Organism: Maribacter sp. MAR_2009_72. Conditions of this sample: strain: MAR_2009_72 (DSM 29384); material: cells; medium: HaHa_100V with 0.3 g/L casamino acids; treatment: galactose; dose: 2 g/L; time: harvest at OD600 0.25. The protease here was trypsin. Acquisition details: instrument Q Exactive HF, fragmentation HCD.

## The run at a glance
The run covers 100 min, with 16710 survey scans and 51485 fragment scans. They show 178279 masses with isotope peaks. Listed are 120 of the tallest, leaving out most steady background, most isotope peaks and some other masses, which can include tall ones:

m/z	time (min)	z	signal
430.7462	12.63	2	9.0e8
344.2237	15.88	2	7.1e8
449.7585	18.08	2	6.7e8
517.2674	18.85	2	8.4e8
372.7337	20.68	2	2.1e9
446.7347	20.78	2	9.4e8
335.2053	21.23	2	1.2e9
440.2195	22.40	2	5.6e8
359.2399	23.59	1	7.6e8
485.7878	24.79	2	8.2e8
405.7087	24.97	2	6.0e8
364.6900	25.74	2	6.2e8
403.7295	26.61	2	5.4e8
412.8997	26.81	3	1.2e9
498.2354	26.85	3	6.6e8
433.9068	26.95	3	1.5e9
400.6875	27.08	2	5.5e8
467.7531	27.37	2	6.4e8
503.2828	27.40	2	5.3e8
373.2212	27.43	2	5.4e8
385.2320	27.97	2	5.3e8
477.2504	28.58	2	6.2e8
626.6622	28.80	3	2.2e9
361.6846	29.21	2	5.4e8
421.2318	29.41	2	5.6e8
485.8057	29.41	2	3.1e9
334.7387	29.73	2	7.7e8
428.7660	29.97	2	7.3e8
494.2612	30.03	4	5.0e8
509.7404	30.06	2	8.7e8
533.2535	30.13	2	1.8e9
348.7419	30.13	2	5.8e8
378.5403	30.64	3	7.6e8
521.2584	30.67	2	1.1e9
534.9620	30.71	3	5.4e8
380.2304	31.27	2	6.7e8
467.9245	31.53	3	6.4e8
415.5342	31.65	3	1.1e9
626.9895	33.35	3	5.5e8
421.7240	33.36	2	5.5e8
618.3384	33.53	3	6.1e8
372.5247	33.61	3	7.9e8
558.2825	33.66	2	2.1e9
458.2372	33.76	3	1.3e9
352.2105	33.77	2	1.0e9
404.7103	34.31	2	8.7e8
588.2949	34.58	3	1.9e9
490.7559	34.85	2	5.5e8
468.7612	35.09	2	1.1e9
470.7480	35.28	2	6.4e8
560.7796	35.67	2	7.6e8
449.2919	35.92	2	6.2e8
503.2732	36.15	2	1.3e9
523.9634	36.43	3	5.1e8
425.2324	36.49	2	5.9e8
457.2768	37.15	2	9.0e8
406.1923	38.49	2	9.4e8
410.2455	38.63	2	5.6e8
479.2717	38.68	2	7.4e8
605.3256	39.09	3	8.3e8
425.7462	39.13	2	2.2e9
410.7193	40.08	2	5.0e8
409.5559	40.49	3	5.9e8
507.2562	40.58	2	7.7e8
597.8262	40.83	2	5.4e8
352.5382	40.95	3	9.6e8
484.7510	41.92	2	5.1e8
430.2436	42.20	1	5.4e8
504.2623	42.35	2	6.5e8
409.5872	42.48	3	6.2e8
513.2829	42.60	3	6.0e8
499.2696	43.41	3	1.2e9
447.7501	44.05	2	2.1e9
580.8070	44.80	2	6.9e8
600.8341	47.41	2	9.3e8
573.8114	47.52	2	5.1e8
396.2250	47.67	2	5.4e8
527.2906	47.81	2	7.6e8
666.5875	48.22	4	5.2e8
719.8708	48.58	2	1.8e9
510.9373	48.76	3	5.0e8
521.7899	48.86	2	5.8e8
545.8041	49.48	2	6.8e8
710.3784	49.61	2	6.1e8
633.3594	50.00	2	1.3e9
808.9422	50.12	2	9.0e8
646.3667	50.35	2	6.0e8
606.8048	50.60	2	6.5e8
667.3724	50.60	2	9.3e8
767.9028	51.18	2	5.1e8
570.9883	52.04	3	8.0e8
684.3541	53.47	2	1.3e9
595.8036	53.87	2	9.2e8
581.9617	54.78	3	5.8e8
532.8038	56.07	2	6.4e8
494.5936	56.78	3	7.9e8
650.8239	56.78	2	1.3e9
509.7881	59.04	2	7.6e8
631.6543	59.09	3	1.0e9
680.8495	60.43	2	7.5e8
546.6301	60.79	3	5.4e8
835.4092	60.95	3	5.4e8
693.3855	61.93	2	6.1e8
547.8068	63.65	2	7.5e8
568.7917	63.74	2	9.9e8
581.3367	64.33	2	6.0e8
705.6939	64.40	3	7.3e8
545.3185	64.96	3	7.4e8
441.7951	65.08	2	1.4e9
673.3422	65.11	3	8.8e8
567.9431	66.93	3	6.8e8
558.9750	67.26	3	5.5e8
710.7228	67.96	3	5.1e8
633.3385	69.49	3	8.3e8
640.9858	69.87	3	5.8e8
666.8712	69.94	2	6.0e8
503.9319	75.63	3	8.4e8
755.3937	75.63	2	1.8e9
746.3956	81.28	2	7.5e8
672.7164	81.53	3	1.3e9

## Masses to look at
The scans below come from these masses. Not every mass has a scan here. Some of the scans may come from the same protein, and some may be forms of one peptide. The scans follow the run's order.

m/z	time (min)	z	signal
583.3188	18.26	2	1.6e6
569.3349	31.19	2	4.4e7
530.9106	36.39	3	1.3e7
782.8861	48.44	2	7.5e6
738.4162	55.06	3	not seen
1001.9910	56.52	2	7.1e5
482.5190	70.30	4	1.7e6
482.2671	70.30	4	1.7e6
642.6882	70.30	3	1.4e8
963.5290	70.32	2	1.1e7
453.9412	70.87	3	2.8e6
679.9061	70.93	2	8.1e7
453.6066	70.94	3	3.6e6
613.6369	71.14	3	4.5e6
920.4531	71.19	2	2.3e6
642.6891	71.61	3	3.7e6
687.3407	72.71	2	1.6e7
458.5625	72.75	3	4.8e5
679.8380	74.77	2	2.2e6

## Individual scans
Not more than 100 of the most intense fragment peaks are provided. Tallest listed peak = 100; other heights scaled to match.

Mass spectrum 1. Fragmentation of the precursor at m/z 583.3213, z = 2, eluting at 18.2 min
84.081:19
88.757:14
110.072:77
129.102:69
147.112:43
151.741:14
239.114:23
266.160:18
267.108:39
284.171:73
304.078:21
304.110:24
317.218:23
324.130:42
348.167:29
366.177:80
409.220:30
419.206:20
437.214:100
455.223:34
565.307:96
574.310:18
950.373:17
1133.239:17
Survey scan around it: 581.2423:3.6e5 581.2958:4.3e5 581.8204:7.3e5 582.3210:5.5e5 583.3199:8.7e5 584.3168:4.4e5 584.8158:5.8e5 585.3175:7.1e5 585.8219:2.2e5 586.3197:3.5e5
Assignment: unidentified

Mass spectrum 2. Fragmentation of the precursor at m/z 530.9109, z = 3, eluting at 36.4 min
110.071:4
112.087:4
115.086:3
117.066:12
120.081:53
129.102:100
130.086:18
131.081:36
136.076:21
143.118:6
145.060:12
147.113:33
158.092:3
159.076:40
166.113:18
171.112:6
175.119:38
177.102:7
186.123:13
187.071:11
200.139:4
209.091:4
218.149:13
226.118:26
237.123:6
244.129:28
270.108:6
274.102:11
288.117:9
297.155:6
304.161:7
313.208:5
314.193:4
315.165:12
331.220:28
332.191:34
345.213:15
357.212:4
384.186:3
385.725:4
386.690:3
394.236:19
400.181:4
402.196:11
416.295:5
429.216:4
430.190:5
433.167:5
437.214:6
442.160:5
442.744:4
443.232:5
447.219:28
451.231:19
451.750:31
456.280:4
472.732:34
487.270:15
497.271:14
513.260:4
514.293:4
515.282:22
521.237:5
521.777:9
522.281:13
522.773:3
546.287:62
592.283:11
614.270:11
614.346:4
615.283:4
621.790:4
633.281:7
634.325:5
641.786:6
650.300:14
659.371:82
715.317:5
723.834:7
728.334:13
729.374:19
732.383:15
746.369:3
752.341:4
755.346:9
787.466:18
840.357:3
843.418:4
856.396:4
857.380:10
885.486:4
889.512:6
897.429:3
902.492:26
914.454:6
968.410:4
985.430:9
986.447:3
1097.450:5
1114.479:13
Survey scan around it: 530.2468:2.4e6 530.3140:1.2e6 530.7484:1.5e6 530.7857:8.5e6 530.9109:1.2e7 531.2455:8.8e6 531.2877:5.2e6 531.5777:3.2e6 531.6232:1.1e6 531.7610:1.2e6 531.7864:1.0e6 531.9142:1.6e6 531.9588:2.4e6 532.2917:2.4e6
Assignment: SGFGKEQENYFER [99%]
Peak labels: 175.119 y1, 304.161 y2, 451.231 y3, 226.118 y3^2, 728.334 y5, 857.380 y6, 985.430 y7, 1114.479 y8, 621.790 y9^2, 650.300 y10^2, 723.834 y11^2, 752.341 y12^2, 145.060 b2, 158.092 y1-17, 840.357 y6-17, 968.410 y7-17, 1097.450 y8-17, 641.786 y10-17^2, 715.317 y11-17^2, 117.066 a2, 297.155 internal-GKE-18, 315.165 internal-GKE, 112.087 imm(R-17), 120.081 imm(F), 136.076 imm(Y)

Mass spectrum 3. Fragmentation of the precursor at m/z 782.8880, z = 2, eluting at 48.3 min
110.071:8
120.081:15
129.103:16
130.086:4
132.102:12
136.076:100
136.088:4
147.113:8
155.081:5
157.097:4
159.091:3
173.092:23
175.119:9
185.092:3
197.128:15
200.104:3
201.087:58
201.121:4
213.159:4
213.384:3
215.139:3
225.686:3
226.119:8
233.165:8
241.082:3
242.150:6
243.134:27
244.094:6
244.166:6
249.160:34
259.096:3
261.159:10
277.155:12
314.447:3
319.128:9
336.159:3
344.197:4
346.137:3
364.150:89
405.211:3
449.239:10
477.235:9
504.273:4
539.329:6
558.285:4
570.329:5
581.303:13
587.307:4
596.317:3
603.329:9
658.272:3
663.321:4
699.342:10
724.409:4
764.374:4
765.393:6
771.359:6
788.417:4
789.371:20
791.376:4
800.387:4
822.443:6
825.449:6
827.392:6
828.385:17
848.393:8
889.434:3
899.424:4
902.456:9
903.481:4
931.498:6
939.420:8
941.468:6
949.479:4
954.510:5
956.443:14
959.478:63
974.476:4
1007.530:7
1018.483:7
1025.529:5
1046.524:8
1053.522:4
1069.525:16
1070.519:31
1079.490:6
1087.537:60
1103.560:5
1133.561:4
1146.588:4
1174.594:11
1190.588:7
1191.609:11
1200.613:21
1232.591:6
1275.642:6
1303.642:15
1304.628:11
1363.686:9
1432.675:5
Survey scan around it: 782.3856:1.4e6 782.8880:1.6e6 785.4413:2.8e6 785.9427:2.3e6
Assignment: AEYIQGLRDQEEI isolated at M+1 [99%]
Peak labels: 132.102 y1, 789.371 y6, 902.456 y7, 959.478 y8, 1087.537 y9, 1200.613 y10, 1363.686 y11, 201.087 b2, 364.150 b3, 477.235 b4, 931.498 b8, 1046.524 b9, 1174.594 b10, 1432.675 b12, 243.134 y2-18, 771.359 y6-18, 941.468 y8-18, 1069.525 y9-18, 1070.519 y9-17, 346.137 b3-18, 173.092 a2, 336.159 a3, 449.239 a4, 1146.588 a10, 242.150 internal-IQ, 244.094 internal-DQ, 249.160 internal-YI-28, 277.155 internal-YI, 405.211 internal-YIQ, 136.076 imm(Y)

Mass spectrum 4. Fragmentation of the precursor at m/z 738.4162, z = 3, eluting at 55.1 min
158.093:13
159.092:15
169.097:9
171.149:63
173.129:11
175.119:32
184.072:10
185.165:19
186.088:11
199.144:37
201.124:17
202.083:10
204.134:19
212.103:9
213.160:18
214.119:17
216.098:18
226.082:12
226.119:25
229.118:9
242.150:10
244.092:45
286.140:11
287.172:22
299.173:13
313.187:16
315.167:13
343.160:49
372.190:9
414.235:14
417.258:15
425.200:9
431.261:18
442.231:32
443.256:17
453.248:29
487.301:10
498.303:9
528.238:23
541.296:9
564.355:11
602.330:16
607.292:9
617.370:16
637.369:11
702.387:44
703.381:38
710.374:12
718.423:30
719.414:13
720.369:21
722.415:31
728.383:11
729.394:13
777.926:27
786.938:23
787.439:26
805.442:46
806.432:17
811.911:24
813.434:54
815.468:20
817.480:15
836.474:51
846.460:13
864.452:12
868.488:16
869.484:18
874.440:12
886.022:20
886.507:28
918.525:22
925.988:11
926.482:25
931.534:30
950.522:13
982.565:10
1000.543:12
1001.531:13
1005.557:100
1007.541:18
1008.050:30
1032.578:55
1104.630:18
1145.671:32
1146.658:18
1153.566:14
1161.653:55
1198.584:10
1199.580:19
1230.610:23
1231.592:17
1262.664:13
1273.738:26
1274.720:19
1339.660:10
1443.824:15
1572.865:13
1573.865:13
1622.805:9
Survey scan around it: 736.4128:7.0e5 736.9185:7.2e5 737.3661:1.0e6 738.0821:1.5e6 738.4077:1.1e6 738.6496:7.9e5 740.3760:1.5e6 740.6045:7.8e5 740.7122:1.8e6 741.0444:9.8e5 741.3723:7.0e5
Assignment: VVNEVVEGLQLTNVTTVNKR isolated at M+1 [99%]
Peak labels: 175.119 y1, 417.258 y3, 617.370 y5, 718.423 y6, 817.480 y7, 931.534 y8, 1032.578 y9, 1145.671 y10, 1273.738 y11, 637.369 y11^2, 1443.824 y13, 722.415 y13^2, 1572.865 y14, 786.938 y14^2, 836.474 y15^2, 886.022 y16^2, 950.522 y17^2, 1007.541 y18^2, 199.144 b2, 313.187 b3, 442.231 b4, 541.296 b5, 158.093 y1-17, 777.926 y14-18^2, 425.200 b4-17, 171.149 a2, 414.235 a4, 286.140 internal-VEG, 299.173 internal-GLQ, 315.167 internal-TNV, 343.160 internal-VNE, 787.439 y14^2+i, 1008.050 y18^2+i, 1573.865 y14+i

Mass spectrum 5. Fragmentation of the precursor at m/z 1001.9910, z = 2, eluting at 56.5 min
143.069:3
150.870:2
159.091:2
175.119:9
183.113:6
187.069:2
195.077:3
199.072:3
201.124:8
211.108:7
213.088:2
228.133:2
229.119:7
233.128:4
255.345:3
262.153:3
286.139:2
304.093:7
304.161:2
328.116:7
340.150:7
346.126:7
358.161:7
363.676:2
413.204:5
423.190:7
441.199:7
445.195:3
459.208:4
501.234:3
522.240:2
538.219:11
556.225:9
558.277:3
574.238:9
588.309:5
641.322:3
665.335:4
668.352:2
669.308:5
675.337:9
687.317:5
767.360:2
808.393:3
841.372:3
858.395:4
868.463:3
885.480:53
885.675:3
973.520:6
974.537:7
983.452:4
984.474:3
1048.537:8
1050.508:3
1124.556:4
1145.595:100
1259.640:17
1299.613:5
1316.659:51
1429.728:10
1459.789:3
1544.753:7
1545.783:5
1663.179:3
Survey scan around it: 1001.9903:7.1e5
Assignment: EVETDIGNPYPLSGNLER [99%]
Peak labels: 175.119 y1, 304.161 y2, 588.309 y5, 675.337 y6, 885.480 y8, 1048.537 y9, 1145.595 y10, 1259.640 y11, 1316.659 y12, 1429.728 y13, 1544.753 y14, 229.119 b2, 358.161 b3, 459.208 b4, 574.238 b5, 687.317 b6, 858.395 b8, 868.463 y8-17, 211.108 b2-18, 340.150 b3-18, 441.199 b4-18, 556.225 b5-18, 669.308 b6-18, 201.124 a2, 228.133 internal-NL, 286.139 internal-DIG, 328.116 internal-ETD-18, 346.126 internal-ETD, 445.195 internal-VETD

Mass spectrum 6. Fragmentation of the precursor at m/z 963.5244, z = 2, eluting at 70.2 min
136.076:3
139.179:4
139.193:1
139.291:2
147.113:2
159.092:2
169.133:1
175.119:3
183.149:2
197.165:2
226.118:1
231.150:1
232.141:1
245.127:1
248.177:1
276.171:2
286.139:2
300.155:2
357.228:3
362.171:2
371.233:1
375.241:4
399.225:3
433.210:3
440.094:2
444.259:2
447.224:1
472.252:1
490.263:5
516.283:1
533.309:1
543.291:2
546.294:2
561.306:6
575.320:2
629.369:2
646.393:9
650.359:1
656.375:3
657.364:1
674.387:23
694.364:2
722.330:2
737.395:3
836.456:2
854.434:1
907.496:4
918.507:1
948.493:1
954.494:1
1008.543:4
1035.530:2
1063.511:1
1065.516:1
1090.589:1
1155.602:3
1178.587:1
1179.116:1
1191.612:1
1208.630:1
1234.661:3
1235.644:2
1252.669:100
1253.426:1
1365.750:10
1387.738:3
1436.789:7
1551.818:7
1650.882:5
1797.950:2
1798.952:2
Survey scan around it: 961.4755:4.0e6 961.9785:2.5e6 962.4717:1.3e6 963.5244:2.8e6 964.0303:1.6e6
Assignment: KFVDALPFTAVSFTAVGR [99%]
Peak labels: 175.119 y1, 232.141 y2, 650.359 y6, 737.395 y7, 836.456 y8, 907.496 y9, 1008.543 y10, 1155.602 y11, 1252.669 y12, 1365.750 y13, 1436.789 y14, 1551.818 y15, 1650.882 y16, 1797.950 y17, 276.171 b2, 375.241 b3, 490.263 b4, 561.306 b5, 674.387 b6, 918.507 b8, 1090.589 b10, 1234.661 y12-18, 1235.644 y12-17, 357.228 b3-18, 472.252 b4-18, 543.291 b5-18, 656.375 b6-18, 657.364 b6-17, 248.177 a2, 533.309 a5, 646.393 a6, 245.127 internal-PF, 286.139 internal-VDA, 300.155 internal-DAL, 362.171 internal-FVD, 399.225 internal-VDAL, 433.210 internal-FVDA, 516.283 internal-PFTAV, 1798.952 y17+i

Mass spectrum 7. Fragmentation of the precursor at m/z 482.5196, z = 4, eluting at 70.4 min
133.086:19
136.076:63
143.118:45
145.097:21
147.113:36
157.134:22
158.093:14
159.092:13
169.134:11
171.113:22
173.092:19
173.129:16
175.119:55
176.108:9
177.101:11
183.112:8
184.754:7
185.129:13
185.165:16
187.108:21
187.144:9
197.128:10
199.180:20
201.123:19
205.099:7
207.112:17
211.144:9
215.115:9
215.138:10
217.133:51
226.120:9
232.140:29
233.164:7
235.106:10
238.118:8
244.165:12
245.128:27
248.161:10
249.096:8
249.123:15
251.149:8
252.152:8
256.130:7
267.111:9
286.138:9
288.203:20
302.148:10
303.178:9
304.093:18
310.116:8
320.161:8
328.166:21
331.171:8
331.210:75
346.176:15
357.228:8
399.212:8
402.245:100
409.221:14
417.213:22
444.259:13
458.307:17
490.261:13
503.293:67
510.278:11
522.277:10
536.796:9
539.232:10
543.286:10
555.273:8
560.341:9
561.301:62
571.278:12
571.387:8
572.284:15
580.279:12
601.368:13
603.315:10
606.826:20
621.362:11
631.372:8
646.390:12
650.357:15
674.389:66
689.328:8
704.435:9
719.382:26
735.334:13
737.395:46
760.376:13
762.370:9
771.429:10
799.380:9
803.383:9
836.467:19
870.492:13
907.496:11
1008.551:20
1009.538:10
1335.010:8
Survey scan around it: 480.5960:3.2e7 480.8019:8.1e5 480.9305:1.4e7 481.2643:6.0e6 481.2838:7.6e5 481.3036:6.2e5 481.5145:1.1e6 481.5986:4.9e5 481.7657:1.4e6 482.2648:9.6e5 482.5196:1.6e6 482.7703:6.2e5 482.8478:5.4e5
Assignment: KFVDALPFTAVSFTAVGR isolated at M+1 [99%]
Peak labels: 175.119 y1, 232.140 y2, 331.210 y3, 402.245 y4, 503.293 y5, 252.152 y5^2, 650.357 y6, 737.395 y7, 836.467 y8, 907.496 y9, 1008.551 y10, 490.261 b4, 561.301 b5, 674.389 b6, 771.429 b7, 510.278 b9^2, 158.093 y1-17, 215.115 y2-17, 719.382 y7-18, 357.228 b3-18, 543.286 b5-18, 536.796 b10-18^2, 646.390 a6, 286.138 internal-VDA, 302.148 internal-FTA-18, 320.161 internal-FTA, 328.166 internal-PFT-18, 346.176 internal-PFT, 417.213 internal-PFTA, 603.315 internal-PFTAVS

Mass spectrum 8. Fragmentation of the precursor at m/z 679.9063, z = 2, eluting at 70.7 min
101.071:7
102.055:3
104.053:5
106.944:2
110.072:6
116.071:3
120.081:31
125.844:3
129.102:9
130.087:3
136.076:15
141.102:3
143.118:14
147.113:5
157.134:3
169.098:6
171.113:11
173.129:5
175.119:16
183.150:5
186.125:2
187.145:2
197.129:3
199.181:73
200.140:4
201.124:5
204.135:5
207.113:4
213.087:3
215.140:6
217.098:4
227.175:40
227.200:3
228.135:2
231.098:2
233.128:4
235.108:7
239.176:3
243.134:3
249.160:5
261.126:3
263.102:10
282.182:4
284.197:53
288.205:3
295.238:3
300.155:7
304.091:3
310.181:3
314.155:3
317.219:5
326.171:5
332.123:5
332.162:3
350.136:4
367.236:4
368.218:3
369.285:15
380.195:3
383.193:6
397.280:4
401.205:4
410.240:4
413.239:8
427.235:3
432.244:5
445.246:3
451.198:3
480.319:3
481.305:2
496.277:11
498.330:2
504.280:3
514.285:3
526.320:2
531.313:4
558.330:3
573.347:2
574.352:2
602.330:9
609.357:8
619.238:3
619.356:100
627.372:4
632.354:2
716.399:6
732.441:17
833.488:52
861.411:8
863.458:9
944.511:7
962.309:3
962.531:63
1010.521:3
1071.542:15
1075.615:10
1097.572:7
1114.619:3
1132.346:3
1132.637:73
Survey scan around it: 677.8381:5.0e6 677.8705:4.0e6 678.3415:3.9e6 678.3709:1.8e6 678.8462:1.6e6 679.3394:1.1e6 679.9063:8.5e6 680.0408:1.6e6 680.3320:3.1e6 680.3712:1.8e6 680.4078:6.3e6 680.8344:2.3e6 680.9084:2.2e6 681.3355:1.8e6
Assignment: LLGLETIPAYIR [99%]
Source protein: a variant or close relative of ParB/RepB/Spo0J family partition protein (V1I91_14115, A0ABU7IWF5, Maribacter cobaltidurans)
Peak labels: 175.119 y1, 288.205 y2, 619.356 y5, 732.441 y6, 833.488 y7, 962.531 y8, 1075.615 y9, 1132.637 y10, 227.175 b2, 284.197 b3, 397.280 b4, 526.320 b5, 627.372 b6, 602.330 y5-17, 1114.619 y10-18, 609.357 b6-18, 199.181 a2, 369.285 a4, 498.330 a5, 141.102 internal-PA-28, 143.118 internal-LG-28, 169.098 internal-PA, 171.113 internal-LG, 187.145 internal-TI-28, 197.129 internal-TI-18, 207.113 internal-AY-28, 213.087 internal-ET-18, 215.140 internal-TI, 231.098 internal-ET, 235.108 internal-AY, 243.134 internal-LE, 282.182 internal-IPA, 300.155 internal-GLE, 332.162 internal-PAY, 401.205 internal-GLET, 413.239 internal-LGLE, 445.246 internal-IPAY, 102.055 imm(E), 136.076 imm(Y)

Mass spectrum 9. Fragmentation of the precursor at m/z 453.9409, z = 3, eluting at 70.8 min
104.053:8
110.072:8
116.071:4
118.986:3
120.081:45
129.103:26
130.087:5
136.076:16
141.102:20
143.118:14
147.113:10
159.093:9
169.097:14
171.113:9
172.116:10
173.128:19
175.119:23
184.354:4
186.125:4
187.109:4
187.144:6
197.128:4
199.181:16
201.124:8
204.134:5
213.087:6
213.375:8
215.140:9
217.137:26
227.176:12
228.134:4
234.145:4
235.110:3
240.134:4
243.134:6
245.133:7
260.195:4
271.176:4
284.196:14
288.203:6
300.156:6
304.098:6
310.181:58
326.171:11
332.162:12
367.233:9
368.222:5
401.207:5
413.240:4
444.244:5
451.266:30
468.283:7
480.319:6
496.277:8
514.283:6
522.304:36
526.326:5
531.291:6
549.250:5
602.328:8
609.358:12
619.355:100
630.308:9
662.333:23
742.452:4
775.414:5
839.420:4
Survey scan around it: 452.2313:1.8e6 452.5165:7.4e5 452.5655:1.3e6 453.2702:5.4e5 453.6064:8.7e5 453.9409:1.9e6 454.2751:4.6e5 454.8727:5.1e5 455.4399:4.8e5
Assignment: LLGLETIPAYIR isolated at M+1 [99%]
Source protein: a variant or close relative of ParB/RepB/Spo0J family partition protein (V1I91_14115, A0ABU7IWF5, Maribacter cobaltidurans)
Peak labels: 175.119 y1, 288.203 y2, 451.266 y3, 522.304 y4, 619.355 y5, 310.181 y5^2, 227.176 b2, 284.196 b3, 526.326 b5, 271.176 y2-17, 602.328 y5-17, 609.358 b6-18, 199.181 a2, 141.102 internal-PA-28, 143.118 internal-LG-28, 169.097 internal-PA, 171.113 internal-LG, 187.144 internal-TI-28, 197.128 internal-TI-18, 215.140 internal-TI, 235.110 internal-AY, 243.134 internal-LE, 300.156 internal-GLE, 332.162 internal-PAY, 413.240 internal-LGLE, 136.076 imm(Y)

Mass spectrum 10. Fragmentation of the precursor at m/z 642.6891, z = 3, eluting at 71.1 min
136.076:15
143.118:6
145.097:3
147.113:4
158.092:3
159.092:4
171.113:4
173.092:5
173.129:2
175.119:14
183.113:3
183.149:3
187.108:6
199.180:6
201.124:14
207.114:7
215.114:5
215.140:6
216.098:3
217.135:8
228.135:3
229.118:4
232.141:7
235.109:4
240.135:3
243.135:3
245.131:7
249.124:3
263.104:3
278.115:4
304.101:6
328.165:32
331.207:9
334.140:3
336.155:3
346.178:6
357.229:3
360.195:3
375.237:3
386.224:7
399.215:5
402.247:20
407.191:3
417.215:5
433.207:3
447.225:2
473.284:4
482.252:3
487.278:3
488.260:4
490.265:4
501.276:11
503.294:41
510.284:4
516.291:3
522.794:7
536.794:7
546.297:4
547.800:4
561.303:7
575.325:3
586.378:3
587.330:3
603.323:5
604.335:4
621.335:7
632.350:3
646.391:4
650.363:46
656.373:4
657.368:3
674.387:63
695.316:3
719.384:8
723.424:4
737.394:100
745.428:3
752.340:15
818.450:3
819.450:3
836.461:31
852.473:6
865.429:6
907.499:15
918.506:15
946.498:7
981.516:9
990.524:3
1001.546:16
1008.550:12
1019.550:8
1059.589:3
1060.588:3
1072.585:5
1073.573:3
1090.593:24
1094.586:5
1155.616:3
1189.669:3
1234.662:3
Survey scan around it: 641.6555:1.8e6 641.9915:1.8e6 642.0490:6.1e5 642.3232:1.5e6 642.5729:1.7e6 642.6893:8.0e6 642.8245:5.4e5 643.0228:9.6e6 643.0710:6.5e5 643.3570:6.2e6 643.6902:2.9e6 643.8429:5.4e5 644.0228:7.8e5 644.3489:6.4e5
Same neutral mass as scan 6, in a different charge state. Shared peaks include scan 6's y1, y2, y6, y7, y8, y9, y10 and y11.
Assignment: KFVDALPFTAVSFTAVGR [99%]
Peak labels: 175.119 y1, 232.141 y2, 331.207 y3, 402.247 y4, 503.294 y5, 650.363 y6, 737.394 y7, 836.461 y8, 907.499 y9, 1008.550 y10, 1155.616 y11, 375.237 b3, 490.265 b4, 561.303 b5, 674.387 b6, 386.224 b7^2, 918.506 b8, 1019.550 b9, 510.284 b9^2, 1090.593 b10, 1189.669 b11, 158.092 y1-17, 215.114 y2-17, 632.350 y6-18, 719.384 y7-18, 360.195 y7-18^2, 818.450 y8-18, 1234.662 y12-18, 357.229 b3-18, 656.373 b6-18, 1001.546 b9-18, 501.276 b9-18^2, 1072.585 b10-18, 1073.573 b10-17, 536.794 b10-18^2, 646.391 a6, 143.118 internal-AV-28, 145.097 internal-TA-28, 171.113 internal-AV, 173.092 internal-TA, 187.108 internal-VS, 207.114 internal-SF-28, 217.135 internal-PF-28, 228.135 internal-AVG, 235.109 internal-SF, 245.131 internal-PF, 249.124 internal-FT, 328.165 internal-PFT-18, 336.155 internal-SFT, 346.178 internal-PFT, 407.191 internal-SFTA, 417.215 internal-PFTA, 433.207 internal-FVDA, 819.450 y8-18+i

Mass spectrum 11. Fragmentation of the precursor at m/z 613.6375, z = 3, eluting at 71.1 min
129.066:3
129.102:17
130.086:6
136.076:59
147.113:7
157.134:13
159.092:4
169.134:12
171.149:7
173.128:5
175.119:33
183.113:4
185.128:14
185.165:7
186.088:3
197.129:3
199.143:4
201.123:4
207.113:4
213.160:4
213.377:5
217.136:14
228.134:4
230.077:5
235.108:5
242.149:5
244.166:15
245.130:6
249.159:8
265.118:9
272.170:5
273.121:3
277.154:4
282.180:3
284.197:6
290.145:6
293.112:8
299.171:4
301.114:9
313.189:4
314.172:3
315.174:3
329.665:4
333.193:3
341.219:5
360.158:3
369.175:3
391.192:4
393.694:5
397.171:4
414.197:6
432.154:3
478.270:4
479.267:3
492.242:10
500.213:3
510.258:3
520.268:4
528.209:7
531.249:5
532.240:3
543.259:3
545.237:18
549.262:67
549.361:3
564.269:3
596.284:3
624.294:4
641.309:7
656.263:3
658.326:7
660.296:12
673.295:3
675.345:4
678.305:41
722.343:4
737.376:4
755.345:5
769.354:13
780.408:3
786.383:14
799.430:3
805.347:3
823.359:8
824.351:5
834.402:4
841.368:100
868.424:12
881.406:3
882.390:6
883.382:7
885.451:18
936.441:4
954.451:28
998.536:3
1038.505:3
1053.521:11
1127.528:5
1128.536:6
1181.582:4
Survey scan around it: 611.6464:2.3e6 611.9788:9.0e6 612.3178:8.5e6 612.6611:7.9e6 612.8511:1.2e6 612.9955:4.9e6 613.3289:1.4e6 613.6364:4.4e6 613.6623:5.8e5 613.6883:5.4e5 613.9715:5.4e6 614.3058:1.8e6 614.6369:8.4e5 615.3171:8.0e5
Assignment: LMDNALQVIYEGTTDR [99%]
Peak labels: 175.119 y1, 290.145 y2, 391.192 y3, 492.242 y4, 549.262 y5, 678.305 y6, 841.368 y7, 954.451 y8, 1053.521 y9, 1181.582 y10, 245.130 b2, 360.158 b3, 545.237 b5, 658.326 b6, 786.383 b7, 885.451 b8, 998.536 b9, 273.121 y2-17, 531.249 y5-18, 532.240 y5-17, 660.296 y6-18, 823.359 y7-18, 824.351 y7-17, 936.441 y8-18, 528.209 b5-17, 769.354 b7-17, 868.424 b8-17, 217.136 a2, 157.134 internal-AL-28, 185.128 internal-AL, 185.165 internal-VI-28, 186.088 internal-NA, 213.160 internal-VI, 228.134 internal-QV, 230.077 internal-DN, 242.149 internal-LQ, 249.159 internal-IY-28, 265.118 internal-YE-28, 277.154 internal-IY, 293.112 internal-YE, 299.171 internal-NAL, 301.114 internal-DNA, 313.189 internal-ALQ, 341.219 internal-LQV, 414.197 internal-DNAL, 432.154 internal-MDNA, 136.076 imm(Y)

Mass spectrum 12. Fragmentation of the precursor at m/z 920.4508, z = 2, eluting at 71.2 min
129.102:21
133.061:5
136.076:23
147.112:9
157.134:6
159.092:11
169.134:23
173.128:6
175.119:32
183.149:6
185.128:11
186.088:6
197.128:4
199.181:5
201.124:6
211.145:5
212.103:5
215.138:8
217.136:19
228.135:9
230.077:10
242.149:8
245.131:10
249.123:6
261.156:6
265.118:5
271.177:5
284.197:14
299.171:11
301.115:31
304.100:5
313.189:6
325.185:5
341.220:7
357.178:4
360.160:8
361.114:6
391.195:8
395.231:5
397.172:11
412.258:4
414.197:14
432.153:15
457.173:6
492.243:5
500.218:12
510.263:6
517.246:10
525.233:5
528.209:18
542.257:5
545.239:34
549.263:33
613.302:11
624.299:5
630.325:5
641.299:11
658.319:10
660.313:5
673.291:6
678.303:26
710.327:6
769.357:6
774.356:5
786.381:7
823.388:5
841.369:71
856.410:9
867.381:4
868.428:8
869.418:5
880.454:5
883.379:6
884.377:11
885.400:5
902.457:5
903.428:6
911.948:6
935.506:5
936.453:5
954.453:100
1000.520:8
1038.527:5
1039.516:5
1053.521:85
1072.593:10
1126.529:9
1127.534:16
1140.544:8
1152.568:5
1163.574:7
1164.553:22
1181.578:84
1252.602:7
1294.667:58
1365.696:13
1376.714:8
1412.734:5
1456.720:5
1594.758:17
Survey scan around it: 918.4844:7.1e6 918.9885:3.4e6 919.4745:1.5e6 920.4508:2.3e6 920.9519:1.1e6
Assignment: LMDNALQVIYEGTTDR isolated at M+1 [99%]
Peak labels: 175.119 y1, 391.195 y3, 492.243 y4, 549.263 y5, 678.303 y6, 841.369 y7, 954.453 y8, 1053.521 y9, 1181.578 y10, 1294.667 y11, 1365.696 y12, 1594.758 y14, 245.131 b2, 360.160 b3, 545.239 b5, 658.319 b6, 786.381 b7, 936.453 y8-18, 1163.574 y10-18, 1164.553 y10-17, 457.173 b4-17, 528.209 b5-17, 641.299 b6-17, 769.357 b7-17, 868.428 b8-17, 217.136 a2, 517.246 a5, 630.325 a6, 157.134 internal-AL-28, 185.128 internal-AL, 186.088 internal-NA, 228.135 internal-QV, 230.077 internal-DN, 242.149 internal-LQ, 299.171 internal-NAL, 301.115 internal-DNA, 313.189 internal-ALQ, 341.220 internal-LQV, 412.258 internal-ALQV, 414.197 internal-DNAL, 432.153 internal-MDNA, 136.076 imm(Y)

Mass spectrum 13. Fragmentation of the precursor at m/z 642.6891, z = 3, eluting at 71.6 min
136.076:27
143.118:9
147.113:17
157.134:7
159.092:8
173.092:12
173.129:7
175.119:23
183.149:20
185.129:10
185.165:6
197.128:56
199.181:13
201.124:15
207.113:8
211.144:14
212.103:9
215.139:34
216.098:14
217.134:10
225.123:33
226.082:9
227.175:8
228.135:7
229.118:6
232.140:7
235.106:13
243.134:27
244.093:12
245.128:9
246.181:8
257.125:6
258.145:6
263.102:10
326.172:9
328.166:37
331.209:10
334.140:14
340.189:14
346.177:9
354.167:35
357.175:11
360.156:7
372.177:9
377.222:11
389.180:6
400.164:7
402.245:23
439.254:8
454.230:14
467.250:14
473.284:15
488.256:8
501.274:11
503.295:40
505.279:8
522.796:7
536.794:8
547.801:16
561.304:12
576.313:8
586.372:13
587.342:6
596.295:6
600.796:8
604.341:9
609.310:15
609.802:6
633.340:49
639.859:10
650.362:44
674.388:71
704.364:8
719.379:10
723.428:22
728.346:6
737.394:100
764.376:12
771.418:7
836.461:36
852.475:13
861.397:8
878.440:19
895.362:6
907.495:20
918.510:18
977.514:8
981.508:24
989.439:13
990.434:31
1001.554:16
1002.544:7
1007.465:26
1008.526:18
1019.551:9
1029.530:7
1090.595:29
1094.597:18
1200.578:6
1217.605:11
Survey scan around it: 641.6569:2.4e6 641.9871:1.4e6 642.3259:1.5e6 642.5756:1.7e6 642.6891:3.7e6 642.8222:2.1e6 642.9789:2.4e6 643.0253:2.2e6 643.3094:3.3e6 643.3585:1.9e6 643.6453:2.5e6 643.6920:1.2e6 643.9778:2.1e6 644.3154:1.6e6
Same precursor as scan 10. Recurring here: scan 10's y2, y3, y4, y5, y6, y7, y8 and y9.
Assignment: KFVDALPFTAVSFTAVGR [99%]
Peak labels: 175.119 y1, 232.140 y2, 331.209 y3, 402.245 y4, 503.295 y5, 650.362 y6, 737.394 y7, 836.461 y8, 907.495 y9, 561.304 b5, 674.388 b6, 918.510 b8, 1019.551 b9, 1090.595 b10, 633.340 y6-17, 719.379 y7-18, 377.222 b7-18^2, 1001.554 b9-18, 501.274 b9-18^2, 536.794 b10-18^2, 228.135 internal-AVG, 258.145 internal-AVS, 328.166 internal-PFT-18, 346.177 internal-PFT

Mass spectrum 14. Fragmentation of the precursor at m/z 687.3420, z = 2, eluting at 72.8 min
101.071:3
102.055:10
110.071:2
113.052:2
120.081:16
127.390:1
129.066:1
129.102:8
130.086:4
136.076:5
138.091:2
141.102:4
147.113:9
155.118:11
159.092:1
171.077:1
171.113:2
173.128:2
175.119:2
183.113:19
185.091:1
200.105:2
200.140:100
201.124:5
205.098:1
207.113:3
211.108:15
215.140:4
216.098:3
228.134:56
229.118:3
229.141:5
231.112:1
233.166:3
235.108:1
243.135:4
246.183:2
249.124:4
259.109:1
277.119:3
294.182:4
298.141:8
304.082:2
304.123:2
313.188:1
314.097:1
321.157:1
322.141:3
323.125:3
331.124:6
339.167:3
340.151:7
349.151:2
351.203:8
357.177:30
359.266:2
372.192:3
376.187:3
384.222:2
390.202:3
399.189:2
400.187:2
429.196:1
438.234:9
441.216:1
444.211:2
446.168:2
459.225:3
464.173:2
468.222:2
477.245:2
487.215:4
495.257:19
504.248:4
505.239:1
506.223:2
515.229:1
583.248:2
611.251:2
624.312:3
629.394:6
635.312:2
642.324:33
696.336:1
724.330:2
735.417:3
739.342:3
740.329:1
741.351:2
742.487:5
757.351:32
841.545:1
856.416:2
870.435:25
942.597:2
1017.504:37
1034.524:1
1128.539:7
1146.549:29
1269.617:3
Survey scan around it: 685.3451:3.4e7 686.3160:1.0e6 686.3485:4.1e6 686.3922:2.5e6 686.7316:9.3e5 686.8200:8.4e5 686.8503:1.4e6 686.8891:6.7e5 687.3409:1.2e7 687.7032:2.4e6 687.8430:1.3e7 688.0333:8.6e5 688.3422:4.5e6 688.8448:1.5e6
Assignment: NLEFIDFGSGFK [99%]
Peak labels: 147.113 y1, 294.182 y2, 351.203 y3, 438.234 y4, 495.257 y5, 642.324 y6, 757.351 y7, 870.435 y8, 1017.504 y9, 1146.549 y10, 228.134 b2, 357.177 b3, 504.248 b4, 129.102 y1-18, 130.086 y1-17, 477.245 y5-18, 624.312 y6-18, 739.342 y7-18, 740.329 y7-17, 1128.539 y10-18, 211.108 b2-17, 339.167 b3-18, 340.151 b3-17, 487.215 b4-17, 200.140 a2, 201.124 internal-ID-28, 205.098 internal-FG, 215.140 internal-LE-28, 229.118 internal-ID, 243.135 internal-LE, 249.124 internal-EF-28, 259.109 internal-EF-18, 277.119 internal-EF, 349.151 internal-FGSG, 372.192 internal-LEF-18, 376.187 internal-FID, 390.202 internal-LEF, 102.055 imm(E), 120.081 imm(F)
Probably mixed in: TNDLAGDGTTTATVLAQAIVK, 3+, precursor 687.37. Ions: 216.098 b2, 246.183 y2, 331.124 b3, 359.266 y3, 444.211 b4, 629.394 y6, 742.487 y7, 841.545 y8, 942.597 y9

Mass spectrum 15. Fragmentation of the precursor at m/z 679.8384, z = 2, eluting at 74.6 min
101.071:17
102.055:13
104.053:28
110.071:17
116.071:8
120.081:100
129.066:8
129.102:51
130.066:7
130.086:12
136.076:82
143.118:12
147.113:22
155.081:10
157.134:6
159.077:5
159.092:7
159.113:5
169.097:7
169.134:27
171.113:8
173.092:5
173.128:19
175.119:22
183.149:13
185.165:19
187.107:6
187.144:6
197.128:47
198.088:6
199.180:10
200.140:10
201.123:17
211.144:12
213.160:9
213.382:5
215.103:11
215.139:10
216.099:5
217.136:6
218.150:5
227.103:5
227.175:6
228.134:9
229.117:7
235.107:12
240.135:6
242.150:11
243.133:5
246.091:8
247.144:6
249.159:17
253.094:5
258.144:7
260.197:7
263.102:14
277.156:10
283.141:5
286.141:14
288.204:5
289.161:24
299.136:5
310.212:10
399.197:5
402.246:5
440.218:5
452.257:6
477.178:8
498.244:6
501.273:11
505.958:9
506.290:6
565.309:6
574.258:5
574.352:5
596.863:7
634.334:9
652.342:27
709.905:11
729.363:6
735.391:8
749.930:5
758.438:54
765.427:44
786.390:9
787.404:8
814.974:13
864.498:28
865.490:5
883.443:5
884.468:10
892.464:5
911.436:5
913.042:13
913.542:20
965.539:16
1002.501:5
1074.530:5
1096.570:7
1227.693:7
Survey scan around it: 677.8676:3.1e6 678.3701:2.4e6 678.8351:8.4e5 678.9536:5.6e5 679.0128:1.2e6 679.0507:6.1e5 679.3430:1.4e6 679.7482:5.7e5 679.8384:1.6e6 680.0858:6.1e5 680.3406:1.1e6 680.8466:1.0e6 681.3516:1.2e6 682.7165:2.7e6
Assignment: FDMTVLSYLNR [90%]
Peak labels: 175.119 y1, 289.161 y2, 402.246 y3, 565.309 y4, 652.342 y5, 765.427 y6, 864.498 y7, 965.539 y8, 1096.570 y9, 263.102 b2, 634.334 y5-18, 477.178 b4-18, 235.107 a2, 104.053 imm(M), 120.081 imm(F), 136.076 imm(Y)

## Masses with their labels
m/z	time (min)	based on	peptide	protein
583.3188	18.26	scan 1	unlabelled	-
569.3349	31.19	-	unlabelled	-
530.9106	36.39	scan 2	SGFGKEQENYFER	-
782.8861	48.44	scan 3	AEYIQGLRDQEEI isolated at M+1	-
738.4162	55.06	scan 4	VVNEVVEGLQLTNVTTVNKR isolated at M+1	-
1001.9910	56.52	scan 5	EVETDIGNPYPLSGNLER	-
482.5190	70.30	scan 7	KFVDALPFTAVSFTAVGR isolated at M+1	-
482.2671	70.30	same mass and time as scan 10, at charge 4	KFVDALPFTAVSFTAVGR	-
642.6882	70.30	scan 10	KFVDALPFTAVSFTAVGR	-
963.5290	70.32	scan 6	KFVDALPFTAVSFTAVGR	-
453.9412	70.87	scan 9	LLGLETIPAYIR isolated at M+1	a variant or close relative of ParB/RepB/Spo0J family partition protein (A0ABU7IWF5)
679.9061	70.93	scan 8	LLGLETIPAYIR	a variant or close relative of ParB/RepB/Spo0J family partition protein (A0ABU7IWF5)
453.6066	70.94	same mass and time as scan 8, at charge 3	LLGLETIPAYIR	a variant or close relative of ParB/RepB/Spo0J family partition protein (A0ABU7IWF5)
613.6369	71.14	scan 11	LMDNALQVIYEGTTDR	-
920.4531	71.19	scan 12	LMDNALQVIYEGTTDR isolated at M+1	-
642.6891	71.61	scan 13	KFVDALPFTAVSFTAVGR	-
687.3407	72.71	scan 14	NLEFIDFGSGFK	-
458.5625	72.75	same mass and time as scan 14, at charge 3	NLEFIDFGSGFK	-
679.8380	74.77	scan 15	FDMTVLSYLNR	-